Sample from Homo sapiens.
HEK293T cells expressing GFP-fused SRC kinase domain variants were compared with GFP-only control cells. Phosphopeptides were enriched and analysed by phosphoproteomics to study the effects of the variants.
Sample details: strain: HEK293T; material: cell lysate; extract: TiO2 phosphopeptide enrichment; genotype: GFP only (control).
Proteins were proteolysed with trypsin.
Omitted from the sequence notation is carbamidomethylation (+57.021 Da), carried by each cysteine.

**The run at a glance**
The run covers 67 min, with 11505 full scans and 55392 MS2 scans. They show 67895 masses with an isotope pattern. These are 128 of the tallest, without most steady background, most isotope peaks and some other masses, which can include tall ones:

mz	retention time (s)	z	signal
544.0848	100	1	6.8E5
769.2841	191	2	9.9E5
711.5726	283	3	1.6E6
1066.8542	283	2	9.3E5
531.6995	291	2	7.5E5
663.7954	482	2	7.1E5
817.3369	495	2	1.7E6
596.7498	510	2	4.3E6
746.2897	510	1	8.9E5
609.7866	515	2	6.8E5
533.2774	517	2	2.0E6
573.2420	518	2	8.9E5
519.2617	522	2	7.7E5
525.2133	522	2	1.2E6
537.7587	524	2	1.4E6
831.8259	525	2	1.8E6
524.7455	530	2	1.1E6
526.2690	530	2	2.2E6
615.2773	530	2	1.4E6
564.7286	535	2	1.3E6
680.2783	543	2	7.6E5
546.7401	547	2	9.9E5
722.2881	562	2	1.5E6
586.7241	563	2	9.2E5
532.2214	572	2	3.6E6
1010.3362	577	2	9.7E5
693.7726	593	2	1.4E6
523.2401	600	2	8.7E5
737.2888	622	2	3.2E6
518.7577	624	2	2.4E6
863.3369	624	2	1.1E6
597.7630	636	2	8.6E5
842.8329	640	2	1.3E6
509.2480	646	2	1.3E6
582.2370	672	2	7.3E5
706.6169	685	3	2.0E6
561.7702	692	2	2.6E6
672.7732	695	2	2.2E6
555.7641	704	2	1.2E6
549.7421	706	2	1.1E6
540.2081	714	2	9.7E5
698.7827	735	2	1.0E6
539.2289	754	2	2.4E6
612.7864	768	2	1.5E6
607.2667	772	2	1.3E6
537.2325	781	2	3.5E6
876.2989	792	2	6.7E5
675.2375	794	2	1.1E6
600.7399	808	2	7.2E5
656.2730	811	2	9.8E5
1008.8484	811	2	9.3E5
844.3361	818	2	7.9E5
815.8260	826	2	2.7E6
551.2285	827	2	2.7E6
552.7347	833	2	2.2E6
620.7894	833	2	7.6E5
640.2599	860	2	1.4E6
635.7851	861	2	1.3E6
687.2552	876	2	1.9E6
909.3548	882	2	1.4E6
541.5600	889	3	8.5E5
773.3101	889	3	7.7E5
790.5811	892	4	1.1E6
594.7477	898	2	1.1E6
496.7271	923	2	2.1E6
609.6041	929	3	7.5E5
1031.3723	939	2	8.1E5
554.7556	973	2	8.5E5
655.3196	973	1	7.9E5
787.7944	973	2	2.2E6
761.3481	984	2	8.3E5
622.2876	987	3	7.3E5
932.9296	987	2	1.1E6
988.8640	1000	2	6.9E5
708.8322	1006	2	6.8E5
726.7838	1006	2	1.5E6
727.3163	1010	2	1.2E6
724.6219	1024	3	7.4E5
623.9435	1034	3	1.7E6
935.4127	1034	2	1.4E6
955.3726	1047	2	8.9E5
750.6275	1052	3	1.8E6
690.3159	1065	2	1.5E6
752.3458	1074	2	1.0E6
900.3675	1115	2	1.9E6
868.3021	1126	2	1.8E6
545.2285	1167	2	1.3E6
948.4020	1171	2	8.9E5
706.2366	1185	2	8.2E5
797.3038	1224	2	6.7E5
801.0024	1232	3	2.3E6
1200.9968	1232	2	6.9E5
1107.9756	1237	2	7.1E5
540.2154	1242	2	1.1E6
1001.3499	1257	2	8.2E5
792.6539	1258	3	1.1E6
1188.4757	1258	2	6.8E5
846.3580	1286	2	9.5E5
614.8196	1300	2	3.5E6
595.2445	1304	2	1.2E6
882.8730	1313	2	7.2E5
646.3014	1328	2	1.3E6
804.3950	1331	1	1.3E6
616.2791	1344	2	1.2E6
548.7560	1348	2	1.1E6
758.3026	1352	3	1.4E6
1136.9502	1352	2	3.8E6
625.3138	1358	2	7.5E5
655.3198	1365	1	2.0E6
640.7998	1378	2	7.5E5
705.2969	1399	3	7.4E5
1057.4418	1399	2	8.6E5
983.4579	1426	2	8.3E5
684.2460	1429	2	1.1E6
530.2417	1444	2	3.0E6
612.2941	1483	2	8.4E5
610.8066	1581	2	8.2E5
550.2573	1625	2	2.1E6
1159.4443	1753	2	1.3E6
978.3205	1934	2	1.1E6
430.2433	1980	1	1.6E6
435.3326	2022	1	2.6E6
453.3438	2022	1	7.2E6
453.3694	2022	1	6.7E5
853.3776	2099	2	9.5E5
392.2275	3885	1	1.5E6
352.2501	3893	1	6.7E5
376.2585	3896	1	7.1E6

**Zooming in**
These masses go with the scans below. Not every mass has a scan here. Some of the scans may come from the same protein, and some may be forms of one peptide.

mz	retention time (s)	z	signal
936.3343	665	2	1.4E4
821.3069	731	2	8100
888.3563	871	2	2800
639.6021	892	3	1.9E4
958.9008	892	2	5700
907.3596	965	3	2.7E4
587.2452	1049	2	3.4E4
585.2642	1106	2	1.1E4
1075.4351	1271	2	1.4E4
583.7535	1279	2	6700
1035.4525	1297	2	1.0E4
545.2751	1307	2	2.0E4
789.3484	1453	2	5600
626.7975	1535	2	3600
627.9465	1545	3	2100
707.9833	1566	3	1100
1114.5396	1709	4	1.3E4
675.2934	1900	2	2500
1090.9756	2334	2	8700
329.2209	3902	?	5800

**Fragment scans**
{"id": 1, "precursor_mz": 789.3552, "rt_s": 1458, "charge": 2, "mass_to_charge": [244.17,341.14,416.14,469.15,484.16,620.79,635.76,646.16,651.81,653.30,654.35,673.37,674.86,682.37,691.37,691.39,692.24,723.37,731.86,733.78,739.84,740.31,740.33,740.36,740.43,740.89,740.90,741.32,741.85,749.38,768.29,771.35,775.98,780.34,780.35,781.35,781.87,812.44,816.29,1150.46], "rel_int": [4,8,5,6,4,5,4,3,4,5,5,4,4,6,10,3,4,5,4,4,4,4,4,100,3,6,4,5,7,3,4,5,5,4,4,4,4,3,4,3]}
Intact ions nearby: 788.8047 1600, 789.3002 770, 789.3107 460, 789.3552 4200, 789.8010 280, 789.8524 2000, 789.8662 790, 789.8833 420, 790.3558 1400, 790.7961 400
Interpretation: ARLSAS[+79.9663]TASELS[+79.9663]PK
Confidence: 30%
Close rivals: ARLS[+79.9663]ASTASELS[+79.9663]PK (prob. 15%); ARLSAST[+79.9663]ASELS[+79.9663]PK (prob. 15%); ARLSASTAS[+79.9663]ELS[+79.9663]PK (prob. 15%)
Too few site-determining ions to place the modification firmly.
Matched peaks (best match): y2+ (244.17); y5+ (653.30); y6+ (740.33); parent-H3PO4++ (740.36); parent-H2O++ (780.34); y10+ (1150.46)

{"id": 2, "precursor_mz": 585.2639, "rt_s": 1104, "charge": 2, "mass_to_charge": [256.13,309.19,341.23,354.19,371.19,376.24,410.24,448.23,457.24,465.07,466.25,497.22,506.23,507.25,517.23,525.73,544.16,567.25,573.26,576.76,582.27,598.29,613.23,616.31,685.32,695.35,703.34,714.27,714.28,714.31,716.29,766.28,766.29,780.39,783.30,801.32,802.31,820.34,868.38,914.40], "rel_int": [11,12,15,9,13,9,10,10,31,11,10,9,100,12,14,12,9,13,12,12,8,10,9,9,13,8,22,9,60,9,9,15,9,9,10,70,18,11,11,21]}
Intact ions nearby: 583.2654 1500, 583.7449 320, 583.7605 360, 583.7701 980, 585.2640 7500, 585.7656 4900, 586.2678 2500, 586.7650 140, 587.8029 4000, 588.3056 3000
Interpretation: TGPLSTSS[+79.9663]PSR
Confidence: 65%
Close rivals: TGPLSTSSPS[+79.9663]R (prob. 20%); TGPLSTS[+79.9663]SPSR (prob. 10%)
Too few site-determining ions to place the modification firmly.
Matched peaks (best match): b3+ (256.13); y9-H3PO4++ (457.24); y9-H2O++ (497.22); y9++ (506.23); y10-H2O++ (525.73); parent-NH3++ (576.76); y5+ (613.23); y6-H3PO4+ (616.31); y7-H3PO4+ (703.34); y6+ (714.28); y7-H2O+ (783.30); y7+ (801.32); y8+ (914.40)

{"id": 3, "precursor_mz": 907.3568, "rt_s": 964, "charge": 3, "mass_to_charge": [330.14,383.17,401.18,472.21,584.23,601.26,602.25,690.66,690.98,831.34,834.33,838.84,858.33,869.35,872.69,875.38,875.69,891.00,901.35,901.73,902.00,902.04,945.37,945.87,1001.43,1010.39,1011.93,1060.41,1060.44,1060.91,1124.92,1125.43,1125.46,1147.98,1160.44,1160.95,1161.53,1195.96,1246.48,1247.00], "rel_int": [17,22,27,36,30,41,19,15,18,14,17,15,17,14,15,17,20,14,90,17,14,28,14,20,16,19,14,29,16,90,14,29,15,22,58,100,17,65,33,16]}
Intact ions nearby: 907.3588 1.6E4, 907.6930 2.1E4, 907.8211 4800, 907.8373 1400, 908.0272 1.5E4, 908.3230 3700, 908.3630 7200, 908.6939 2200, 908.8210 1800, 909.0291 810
Interpretation: NNTAAETEDDESDGEDRGGGTS[+79.9663]GSLR
Confidence: 35%
Close rivals: NNTAAETEDDESDGEDRGGGTSGS[+79.9663]LR (prob. 30%); NNTAAETEDDESDGEDRGGGT[+79.9663]SGSLR (prob. 15%); NNTAAETEDDES[+79.9663]DGEDRGGGTSGSLR (prob. 10%)
Too few site-determining ions to place the modification firmly.
Matched peaks (best match): b3+ (330.14); b4-H2O+ (383.17); b4+ (401.18); b5+ (472.21); b6-NH3+ (584.23); b6+ (601.26); b8+ (831.34); y17-H3PO4++ (838.84); parent-H2O+++ (901.35); y18++ (945.37); y18++ isotope (945.87); y20++ (1060.41); y21++ (1124.92); y21++ isotope (1125.43); y11-NH3+ (1125.46); y22++ (1160.44); y22++ isotope (1160.95); y23++ (1195.96); y24++ (1246.48)

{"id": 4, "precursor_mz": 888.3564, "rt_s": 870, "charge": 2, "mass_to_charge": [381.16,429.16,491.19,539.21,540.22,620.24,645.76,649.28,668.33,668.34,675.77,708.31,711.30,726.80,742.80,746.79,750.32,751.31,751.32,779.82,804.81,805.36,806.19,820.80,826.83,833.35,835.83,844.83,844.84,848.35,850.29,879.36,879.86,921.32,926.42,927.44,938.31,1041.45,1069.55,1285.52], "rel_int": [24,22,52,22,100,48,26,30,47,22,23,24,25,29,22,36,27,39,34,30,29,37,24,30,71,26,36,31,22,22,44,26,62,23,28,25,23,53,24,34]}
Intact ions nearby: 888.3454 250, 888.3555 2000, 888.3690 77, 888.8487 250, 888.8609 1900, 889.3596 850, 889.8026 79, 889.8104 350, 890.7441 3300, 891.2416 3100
Interpretation: SMGSQEDDSGNKPSSYS
Confidence: 99%
Matched peaks: b5+ (491.19); y5+ (540.22); b6+ (620.24); y6+ (668.33); b16-H2O++ (826.83); b16++ (835.83); y16++ (844.84); b8+ (850.29); parent-H2O++ (879.36); parent-NH3++ (879.86); y9+ (926.42); y10+ (1041.45); y12+ (1285.52)

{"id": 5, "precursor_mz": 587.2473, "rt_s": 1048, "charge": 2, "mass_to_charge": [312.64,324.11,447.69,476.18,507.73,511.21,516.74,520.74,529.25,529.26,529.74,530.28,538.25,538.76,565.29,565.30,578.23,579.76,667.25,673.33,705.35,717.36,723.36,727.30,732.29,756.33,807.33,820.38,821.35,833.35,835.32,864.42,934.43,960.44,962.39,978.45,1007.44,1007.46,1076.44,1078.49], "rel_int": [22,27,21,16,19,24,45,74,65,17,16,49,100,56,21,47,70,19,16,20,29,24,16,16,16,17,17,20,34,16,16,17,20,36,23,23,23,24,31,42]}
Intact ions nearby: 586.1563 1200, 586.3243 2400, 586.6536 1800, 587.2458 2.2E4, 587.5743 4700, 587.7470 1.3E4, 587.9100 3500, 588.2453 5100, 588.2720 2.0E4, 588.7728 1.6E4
Interpretation: PNETS[+79.9663]PSFSK
Confidence: 80%
Close rivals: PNET[+79.9663]SPSFSK (prob. 20%)
Too few site-determining ions to place the modification firmly.
Matched peaks (best match): b5-H3PO4+ (511.21); parent-H3PO4++ (538.25); y5+ (565.30); parent-H2O++ (578.23); y6+ (732.29); y7+ (833.35); y8-H3PO4+ (864.42); y8+ (962.39); y9-H3PO4+ (978.45); y9+ (1076.44)

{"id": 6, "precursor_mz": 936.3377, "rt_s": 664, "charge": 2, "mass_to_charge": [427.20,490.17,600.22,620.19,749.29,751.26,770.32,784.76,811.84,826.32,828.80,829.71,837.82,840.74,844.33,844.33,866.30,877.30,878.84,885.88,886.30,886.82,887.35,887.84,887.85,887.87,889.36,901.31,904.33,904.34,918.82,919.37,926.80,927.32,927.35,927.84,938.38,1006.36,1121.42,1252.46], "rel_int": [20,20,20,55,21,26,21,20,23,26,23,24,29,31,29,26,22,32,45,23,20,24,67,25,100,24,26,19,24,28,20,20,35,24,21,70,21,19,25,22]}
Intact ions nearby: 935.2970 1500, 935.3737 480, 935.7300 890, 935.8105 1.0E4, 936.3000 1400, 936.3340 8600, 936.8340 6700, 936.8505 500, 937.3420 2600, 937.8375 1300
Interpretation: SM[+15.9949]GSQEDDSGNKPSS[+79.9663]YS
Confidence: 30%
Close rivals: SM[+15.9949]GSQEDDSGNKPS[+79.9663]SYS (prob. 20%); SM[+15.9949]GSQEDDSGNKPSSY[+79.9663]S (prob. 20%); SM[+15.9949]GSQEDDSGNKPSSYS[+79.9663] (prob. 15%)
Too few site-determining ions to place the modification firmly.
Matched peaks (best match): b5-NH3+ (490.17); y5+ (620.19); b7+ (751.26); y15-H3PO4++ (770.32); y7-H2O+ (844.33); b8+ (866.30); parent-H3PO4++ (887.35); parent-H3PO4++ isotope (887.85); parent-CH4SO++ (904.34); y8+ (919.37); parent-H2O++ (927.32); parent-NH3++ (927.84); y10+ (1121.42); b12+ (1252.46)

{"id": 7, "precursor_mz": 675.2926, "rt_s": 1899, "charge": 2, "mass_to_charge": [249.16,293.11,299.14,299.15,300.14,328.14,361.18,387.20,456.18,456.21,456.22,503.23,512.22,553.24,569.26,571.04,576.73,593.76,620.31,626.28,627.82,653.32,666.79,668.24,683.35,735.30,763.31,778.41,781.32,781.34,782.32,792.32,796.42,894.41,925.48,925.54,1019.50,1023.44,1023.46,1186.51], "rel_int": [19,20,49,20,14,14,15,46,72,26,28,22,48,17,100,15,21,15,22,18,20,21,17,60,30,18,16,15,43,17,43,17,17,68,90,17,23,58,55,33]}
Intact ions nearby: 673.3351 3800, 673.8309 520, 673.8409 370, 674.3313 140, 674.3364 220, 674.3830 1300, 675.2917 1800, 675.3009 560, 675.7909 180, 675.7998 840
Interpretation: YYEILNS[+79.9663]PDR
Confidence: 99%
Matched peaks: a2+ (299.14); y3+ (387.20); b3+ (456.18); y4-H3PO4+ (456.22); y8-H2O++ (503.23); y8++ (512.22); b4+ (569.26); y9++ (593.76); parent-NH3++ (666.79); y5+ (668.24); y6-H3PO4+ (683.35); y6-H2O+ (763.31); y6+ (781.32); y6+ isotope (782.32); y7-H3PO4+ (796.42); y7+ (894.41); y8-H3PO4+ (925.48); y8+ (1023.44); y9+ (1186.51)

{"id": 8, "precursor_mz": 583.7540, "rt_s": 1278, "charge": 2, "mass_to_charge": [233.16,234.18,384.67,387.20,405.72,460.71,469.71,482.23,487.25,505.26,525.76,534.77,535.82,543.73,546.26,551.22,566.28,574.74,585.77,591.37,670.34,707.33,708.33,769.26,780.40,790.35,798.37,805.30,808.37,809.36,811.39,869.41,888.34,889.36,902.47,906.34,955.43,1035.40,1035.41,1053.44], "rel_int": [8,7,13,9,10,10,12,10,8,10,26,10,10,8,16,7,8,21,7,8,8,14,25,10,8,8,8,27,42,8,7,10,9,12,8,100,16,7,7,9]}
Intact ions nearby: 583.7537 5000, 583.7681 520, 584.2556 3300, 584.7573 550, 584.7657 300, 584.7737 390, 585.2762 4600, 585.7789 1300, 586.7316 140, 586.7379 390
Interpretation: LFTSDS[+79.9663]STTK
Confidence: 35%
Close rivals: LFTSDSS[+79.9663]TTK (prob. 25%); LFTSDSSTT[+79.9663]K (prob. 10%); LFTSDSST[+79.9663]TK (prob. 10%)
Too few site-determining ions to place the modification firmly.
Matched peaks (best match): a2+ (233.16); y5-H3PO4+ (505.26); parent-H3PO4++ (534.77); b5-H2O+ (546.26); parent-H2O++ (574.74); y7-H3PO4+ (707.33); y7+ (805.30); y8-H3PO4+ (808.37); y8-H2O+ (888.34); y8+ (906.34); y9-H3PO4+ (955.43); y9-H2O+ (1035.41)

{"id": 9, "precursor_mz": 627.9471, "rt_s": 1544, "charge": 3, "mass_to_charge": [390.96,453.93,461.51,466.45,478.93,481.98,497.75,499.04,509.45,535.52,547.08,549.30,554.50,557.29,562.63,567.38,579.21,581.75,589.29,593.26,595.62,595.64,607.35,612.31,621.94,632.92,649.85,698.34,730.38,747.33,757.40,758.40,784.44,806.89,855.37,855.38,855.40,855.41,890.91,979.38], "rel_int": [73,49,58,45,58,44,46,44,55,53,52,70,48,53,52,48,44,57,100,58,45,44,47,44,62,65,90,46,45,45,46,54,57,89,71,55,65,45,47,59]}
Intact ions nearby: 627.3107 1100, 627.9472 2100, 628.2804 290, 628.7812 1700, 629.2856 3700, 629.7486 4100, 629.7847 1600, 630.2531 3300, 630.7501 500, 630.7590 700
Interpretation: TASESISNLS[+79.9663]EAGS[+79.9663]IKK
Confidence: 80%
Matched peaks: y9-H3PO4++ (497.75); b6+ (589.29); y5+ (612.31); parent-H2O+++ (621.94); y13-H3PO4++ (698.34); y13++ (747.33); y15++ (855.37); y8+ (979.38)

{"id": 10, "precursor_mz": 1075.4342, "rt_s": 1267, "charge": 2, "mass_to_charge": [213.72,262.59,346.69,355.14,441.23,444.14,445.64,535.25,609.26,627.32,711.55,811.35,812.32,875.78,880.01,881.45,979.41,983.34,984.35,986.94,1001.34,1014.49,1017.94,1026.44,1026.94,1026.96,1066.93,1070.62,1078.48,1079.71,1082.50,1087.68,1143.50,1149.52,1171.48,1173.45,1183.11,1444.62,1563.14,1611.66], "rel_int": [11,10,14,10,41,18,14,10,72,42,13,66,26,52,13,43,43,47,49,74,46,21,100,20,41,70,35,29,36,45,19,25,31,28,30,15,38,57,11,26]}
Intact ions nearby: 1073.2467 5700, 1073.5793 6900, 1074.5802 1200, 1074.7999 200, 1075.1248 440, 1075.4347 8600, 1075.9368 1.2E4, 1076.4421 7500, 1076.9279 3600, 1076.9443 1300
Interpretation: none found

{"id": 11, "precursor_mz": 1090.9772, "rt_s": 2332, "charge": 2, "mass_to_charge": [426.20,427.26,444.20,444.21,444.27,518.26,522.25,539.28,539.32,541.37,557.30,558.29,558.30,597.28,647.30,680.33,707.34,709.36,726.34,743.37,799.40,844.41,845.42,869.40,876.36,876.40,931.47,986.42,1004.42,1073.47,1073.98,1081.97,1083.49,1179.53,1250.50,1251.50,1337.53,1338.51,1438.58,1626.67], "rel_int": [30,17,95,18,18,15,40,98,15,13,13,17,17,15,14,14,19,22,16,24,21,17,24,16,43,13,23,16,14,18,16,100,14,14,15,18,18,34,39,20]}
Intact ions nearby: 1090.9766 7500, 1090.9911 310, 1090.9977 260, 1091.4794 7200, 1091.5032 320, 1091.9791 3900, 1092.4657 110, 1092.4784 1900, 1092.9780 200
Interpretation: DNLTLWTSDMQGDGEEQNK
Confidence: 99%
Matched peaks: b4-H2O+ (426.20); b4+ (444.21); y4+ (518.26); b5-H2O+ (539.28); b5+ (557.30); y5+ (647.30); b6-NH3+ (726.34); b6+ (743.37); b7+ (844.41); y8+ (876.36); b8+ (931.47); y9-H2O+ (986.42); y9+ (1004.42); parent-H2O++ (1081.97); y11+ (1250.50); y11+ isotope (1251.50); y12+ (1337.53); y13+ (1438.58)

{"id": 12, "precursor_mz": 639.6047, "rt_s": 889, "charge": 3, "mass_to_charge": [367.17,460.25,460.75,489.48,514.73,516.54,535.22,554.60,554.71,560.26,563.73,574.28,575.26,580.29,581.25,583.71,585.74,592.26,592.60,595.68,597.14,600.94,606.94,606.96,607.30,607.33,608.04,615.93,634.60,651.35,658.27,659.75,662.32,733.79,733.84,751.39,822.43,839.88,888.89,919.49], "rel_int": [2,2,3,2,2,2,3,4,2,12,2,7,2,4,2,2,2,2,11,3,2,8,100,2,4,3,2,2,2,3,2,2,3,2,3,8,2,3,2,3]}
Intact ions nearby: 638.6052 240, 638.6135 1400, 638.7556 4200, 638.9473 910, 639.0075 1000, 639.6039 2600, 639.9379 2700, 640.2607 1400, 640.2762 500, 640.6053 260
Interpretation: AS[+79.9663]PDSRHS[+79.9663]PATISSSTR
Confidence: 85%
Matched peaks: b7-H3PO4++ (367.17); y9++ (460.25); y15+++ (560.26); b10++ (583.71); parent-H3PO4+++ (606.94); y16+++ (615.93); y13++ (733.84); y7+ (751.39); y8+ (822.43); y15++ (839.88); y9+ (919.49)

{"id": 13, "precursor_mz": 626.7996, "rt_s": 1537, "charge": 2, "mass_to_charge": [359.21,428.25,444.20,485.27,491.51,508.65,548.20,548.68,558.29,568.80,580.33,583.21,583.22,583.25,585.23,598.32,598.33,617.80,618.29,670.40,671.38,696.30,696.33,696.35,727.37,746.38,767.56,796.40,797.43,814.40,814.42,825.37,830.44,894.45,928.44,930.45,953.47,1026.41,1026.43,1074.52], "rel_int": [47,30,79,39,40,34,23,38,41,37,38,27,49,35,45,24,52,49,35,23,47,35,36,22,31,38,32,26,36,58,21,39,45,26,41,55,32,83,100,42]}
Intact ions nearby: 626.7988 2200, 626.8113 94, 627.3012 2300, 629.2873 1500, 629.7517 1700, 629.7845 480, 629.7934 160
Interpretation: LINSELGS[+79.9663]PSR
Confidence: 90%
Close rivals: LINSELGSPS[+79.9663]R (prob. 10%)
Too few site-determining ions to place the modification firmly.
Matched peaks (best match): y3+ (359.21); b4+ (428.25); y5+ (583.22); y6-H3PO4+ (598.33); parent-H2O++ (617.80); parent-NH3++ (618.29); y6+ (696.30); y7-H3PO4+ (727.37); y8-H3PO4+ (814.40); y7+ (825.37); y9-H3PO4+ (928.44); y9+ (1026.43)

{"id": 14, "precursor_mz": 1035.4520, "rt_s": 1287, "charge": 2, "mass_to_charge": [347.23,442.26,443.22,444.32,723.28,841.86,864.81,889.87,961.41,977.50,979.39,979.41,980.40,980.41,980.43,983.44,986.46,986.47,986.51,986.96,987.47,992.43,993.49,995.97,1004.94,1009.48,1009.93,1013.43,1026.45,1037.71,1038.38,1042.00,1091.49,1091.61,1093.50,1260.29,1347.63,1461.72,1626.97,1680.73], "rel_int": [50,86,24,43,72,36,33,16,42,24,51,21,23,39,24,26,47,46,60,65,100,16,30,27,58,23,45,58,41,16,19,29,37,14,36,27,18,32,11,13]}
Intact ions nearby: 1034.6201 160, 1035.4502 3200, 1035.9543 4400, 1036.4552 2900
Interpretation: RSSQPS[+79.9663]PTAVPASDS[+79.9663]PPTK
Confidence: 40%
Close rivals: RSS[+79.9663]QPSPTAVPASDS[+79.9663]PPTK (prob. 10%); RSSQPS[+79.9663]PTAVPAS[+79.9663]DSPPTK (prob. 5%)
Too few site-determining ions to place the modification firmly.
Matched peaks (best match): y4+ (442.26); b6+ (723.28); y9-H2O+ (961.41); y9+ (979.41); parent-H3PO4++ (986.46); parent-H3PO4++ isotope (986.96); parent-H3PO4++ 2nd isotope (987.47); b9+ (992.43); b10-H3PO4+ (993.49); parent-H2O++ (1026.45); b10+ (1091.49); y13+ (1347.63)

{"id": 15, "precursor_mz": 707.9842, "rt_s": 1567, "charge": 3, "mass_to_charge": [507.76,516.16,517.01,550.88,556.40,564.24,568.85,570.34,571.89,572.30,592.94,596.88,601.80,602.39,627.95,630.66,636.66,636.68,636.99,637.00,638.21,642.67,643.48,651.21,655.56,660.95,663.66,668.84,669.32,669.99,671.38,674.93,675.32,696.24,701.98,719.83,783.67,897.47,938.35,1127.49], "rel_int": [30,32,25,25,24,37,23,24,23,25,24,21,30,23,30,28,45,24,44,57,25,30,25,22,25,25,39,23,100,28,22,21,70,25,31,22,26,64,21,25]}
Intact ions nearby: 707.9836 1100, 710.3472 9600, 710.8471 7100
Interpretation: ASAGHVAVS[+79.9663]S[+79.9663]PTPETGPLQR
Confidence: 20%
Close rivals: AS[+79.9663]AGHVAVSS[+79.9663]PTPETGPLQR (prob. 15%); AS[+79.9663]AGHVAVS[+79.9663]SPTPETGPLQR (prob. 10%); ASAGHVAVS[+79.9663]SPT[+79.9663]PETGPLQR (prob. 5%)
Too few site-determining ions to place the modification firmly.
Matched peaks (best match): b12-H3PO4++ (564.24); y5+ (570.34); y6+ (671.38); parent-H3PO4+++ (675.32); parent-H2O+++ (701.98); y8+ (897.47); b12-H3PO4+ (1127.49)

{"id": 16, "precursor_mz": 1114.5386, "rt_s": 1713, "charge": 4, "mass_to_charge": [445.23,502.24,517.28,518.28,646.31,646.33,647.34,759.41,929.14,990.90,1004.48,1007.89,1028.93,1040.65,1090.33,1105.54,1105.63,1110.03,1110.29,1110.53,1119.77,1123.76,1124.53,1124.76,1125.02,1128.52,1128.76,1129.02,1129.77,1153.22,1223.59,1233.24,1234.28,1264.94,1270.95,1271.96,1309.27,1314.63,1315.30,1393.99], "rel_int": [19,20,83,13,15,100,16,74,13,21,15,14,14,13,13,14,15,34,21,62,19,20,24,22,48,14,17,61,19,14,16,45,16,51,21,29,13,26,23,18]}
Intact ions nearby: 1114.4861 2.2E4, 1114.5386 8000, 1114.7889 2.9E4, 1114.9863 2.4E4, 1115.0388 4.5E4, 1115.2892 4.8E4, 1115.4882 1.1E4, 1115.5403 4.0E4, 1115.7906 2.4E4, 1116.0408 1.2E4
Interpretation: none found

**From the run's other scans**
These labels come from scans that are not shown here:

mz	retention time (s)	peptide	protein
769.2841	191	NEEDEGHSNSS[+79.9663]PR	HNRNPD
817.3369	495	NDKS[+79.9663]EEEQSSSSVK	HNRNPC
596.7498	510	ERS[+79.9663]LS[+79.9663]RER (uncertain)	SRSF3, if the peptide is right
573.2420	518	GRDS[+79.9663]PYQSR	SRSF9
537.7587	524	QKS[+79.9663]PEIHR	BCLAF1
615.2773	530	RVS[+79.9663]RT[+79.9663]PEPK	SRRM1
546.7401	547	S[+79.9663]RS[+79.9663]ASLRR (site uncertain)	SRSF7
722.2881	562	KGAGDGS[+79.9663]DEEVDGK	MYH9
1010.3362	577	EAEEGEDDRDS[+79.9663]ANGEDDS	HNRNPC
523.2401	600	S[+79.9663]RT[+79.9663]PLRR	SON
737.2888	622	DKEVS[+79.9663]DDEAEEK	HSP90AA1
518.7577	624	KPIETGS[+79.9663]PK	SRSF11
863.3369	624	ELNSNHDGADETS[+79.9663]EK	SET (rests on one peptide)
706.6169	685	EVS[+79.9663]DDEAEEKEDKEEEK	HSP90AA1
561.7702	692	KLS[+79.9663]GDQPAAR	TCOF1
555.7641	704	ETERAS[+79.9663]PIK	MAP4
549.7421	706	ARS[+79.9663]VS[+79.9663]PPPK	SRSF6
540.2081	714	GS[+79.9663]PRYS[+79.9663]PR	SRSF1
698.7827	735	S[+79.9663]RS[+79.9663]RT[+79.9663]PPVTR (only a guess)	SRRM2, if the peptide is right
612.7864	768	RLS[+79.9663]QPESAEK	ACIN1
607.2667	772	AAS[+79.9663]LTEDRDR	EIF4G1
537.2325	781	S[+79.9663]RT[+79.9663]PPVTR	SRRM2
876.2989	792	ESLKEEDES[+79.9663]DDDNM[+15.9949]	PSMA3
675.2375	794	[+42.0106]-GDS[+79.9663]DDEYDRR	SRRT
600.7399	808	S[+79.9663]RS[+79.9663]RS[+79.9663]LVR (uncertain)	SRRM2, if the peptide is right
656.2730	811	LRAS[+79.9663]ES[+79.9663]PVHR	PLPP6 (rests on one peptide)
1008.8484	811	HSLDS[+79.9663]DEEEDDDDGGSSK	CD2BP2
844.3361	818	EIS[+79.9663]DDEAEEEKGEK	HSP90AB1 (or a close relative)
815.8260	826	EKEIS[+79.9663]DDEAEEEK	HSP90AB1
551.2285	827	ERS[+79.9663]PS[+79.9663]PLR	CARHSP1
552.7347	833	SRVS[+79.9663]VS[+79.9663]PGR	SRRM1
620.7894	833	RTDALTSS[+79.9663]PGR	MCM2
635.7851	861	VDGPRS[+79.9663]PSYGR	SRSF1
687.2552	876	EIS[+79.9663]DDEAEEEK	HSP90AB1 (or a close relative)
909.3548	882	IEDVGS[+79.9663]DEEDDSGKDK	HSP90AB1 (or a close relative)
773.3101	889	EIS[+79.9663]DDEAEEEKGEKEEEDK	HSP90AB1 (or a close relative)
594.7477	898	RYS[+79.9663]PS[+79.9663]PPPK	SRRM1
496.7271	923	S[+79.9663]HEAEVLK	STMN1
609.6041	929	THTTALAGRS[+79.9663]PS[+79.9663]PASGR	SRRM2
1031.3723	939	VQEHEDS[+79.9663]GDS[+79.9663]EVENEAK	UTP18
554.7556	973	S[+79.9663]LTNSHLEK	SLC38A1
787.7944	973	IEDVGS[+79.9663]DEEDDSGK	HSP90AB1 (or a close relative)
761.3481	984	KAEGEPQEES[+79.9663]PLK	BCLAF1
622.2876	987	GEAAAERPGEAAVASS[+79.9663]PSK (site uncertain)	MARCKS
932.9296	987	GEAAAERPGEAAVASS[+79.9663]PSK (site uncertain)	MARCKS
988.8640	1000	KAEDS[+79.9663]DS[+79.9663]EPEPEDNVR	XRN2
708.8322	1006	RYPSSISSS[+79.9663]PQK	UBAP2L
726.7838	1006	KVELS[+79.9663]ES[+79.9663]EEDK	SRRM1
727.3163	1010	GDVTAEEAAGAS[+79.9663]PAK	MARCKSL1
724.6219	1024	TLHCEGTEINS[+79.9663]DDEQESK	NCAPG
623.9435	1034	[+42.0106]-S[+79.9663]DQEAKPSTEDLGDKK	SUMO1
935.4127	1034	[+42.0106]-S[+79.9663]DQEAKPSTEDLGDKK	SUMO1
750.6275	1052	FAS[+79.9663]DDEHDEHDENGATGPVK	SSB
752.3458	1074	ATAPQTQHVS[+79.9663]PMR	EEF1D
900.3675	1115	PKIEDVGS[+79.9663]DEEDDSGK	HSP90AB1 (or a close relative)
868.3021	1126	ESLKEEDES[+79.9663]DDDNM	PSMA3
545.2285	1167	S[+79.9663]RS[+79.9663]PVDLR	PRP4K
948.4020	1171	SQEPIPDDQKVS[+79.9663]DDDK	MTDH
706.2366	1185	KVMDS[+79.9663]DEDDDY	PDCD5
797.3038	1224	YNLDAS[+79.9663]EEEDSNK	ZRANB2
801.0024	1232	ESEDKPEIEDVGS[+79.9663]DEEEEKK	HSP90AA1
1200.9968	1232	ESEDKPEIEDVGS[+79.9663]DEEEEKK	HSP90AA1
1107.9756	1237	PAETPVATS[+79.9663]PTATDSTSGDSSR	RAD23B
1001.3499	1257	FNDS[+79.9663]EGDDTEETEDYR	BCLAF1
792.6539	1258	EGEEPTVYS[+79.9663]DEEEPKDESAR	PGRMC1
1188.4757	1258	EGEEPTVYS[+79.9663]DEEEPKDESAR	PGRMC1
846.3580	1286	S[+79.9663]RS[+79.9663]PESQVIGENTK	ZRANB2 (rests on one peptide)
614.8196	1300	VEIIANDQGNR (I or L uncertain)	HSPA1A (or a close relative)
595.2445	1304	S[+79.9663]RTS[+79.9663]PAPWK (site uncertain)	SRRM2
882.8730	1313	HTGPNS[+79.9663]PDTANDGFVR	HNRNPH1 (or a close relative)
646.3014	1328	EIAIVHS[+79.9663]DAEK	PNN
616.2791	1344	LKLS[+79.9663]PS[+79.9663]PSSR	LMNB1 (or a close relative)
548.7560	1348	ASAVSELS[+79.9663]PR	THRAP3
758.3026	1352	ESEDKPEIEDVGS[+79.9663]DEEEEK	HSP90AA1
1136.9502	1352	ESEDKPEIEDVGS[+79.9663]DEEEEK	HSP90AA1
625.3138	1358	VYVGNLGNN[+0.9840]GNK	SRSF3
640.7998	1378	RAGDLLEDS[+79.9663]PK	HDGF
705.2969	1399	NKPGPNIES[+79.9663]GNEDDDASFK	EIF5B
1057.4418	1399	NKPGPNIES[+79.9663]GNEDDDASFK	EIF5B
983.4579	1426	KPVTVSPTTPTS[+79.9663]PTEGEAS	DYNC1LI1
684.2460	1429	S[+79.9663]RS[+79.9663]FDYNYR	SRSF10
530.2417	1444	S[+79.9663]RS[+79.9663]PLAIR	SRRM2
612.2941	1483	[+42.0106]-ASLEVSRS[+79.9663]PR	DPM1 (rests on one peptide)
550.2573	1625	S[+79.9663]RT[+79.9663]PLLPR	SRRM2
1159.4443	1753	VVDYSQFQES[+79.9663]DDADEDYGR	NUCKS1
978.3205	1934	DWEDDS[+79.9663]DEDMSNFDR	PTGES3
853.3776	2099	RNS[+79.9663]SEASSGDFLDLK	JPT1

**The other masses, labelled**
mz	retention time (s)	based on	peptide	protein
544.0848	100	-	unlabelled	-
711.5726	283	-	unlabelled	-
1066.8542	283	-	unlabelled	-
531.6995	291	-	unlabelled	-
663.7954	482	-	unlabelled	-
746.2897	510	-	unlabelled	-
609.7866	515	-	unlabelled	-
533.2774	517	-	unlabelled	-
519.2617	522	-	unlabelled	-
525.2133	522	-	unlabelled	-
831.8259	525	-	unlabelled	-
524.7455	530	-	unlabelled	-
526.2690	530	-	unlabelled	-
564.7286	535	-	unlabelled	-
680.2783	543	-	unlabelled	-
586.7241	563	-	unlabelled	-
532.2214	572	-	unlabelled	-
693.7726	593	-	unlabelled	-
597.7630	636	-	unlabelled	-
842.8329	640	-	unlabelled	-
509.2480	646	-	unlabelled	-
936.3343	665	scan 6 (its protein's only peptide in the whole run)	SM[+15.9949]GSQEDDSGNKPSS[+79.9663]YS (site uncertain)	COPS3 (rests on one peptide)
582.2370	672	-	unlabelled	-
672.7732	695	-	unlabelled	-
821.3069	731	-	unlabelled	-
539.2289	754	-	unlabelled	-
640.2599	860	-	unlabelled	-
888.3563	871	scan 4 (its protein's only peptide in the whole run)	SMGSQEDDSGNKPSSYS	COPS3 (rests on one peptide)
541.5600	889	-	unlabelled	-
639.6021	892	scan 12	AS[+79.9663]PDSRHS[+79.9663]PATISSSTR	TBX3
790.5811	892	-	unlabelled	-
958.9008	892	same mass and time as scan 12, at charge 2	AS[+79.9663]PDSRHS[+79.9663]PATISSSTR	TBX3
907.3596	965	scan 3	NNTAAETEDDESDGEDRGGGTS[+79.9663]GSLR (site uncertain)	NIPBL
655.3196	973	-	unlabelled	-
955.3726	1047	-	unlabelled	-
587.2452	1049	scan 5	PNETS[+79.9663]PSFSK (site uncertain)	ATXN2
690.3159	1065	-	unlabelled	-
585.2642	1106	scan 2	TGPLSTSS[+79.9663]PSR (site uncertain)	SLX4
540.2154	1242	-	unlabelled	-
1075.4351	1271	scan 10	unlabelled	-
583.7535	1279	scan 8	LFTSDS[+79.9663]STTK (site uncertain)	CDC27
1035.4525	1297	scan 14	RSSQPS[+79.9663]PTAVPASDS[+79.9663]PPTK (only a guess)	MAP7D1, if the peptide is right
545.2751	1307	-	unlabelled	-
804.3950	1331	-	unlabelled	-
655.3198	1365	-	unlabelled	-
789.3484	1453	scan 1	ARLSAS[+79.9663]TASELS[+79.9663]PK (only a guess)	MAP7D1, if the peptide is right
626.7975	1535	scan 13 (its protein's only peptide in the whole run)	LINSELGS[+79.9663]PSR (site uncertain)	HGSNAT (rests on one peptide)
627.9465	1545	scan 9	TASESISNLS[+79.9663]EAGS[+79.9663]IKK (uncertain)	CLIP1, if the peptide is right
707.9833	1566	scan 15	ASAGHVAVS[+79.9663]S[+79.9663]PTPETGPLQR (only a guess)	NCAPD3, if the peptide is right
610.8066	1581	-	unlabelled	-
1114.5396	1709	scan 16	unlabelled	-
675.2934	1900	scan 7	YYEILNS[+79.9663]PDR	YWHAE
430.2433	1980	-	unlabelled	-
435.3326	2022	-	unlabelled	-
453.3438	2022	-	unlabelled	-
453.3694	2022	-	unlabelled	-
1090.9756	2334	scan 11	DNLTLWTSDMQGDGEEQNK	YWHAE
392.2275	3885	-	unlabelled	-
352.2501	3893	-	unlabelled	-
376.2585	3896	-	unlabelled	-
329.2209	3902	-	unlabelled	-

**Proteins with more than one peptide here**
- Scans 7 and 11: 2 peptides of 14-3-3 protein epsilon (YWHAE, P62258). These scans cover residues 181-190 and 226-244 of its 255 residues.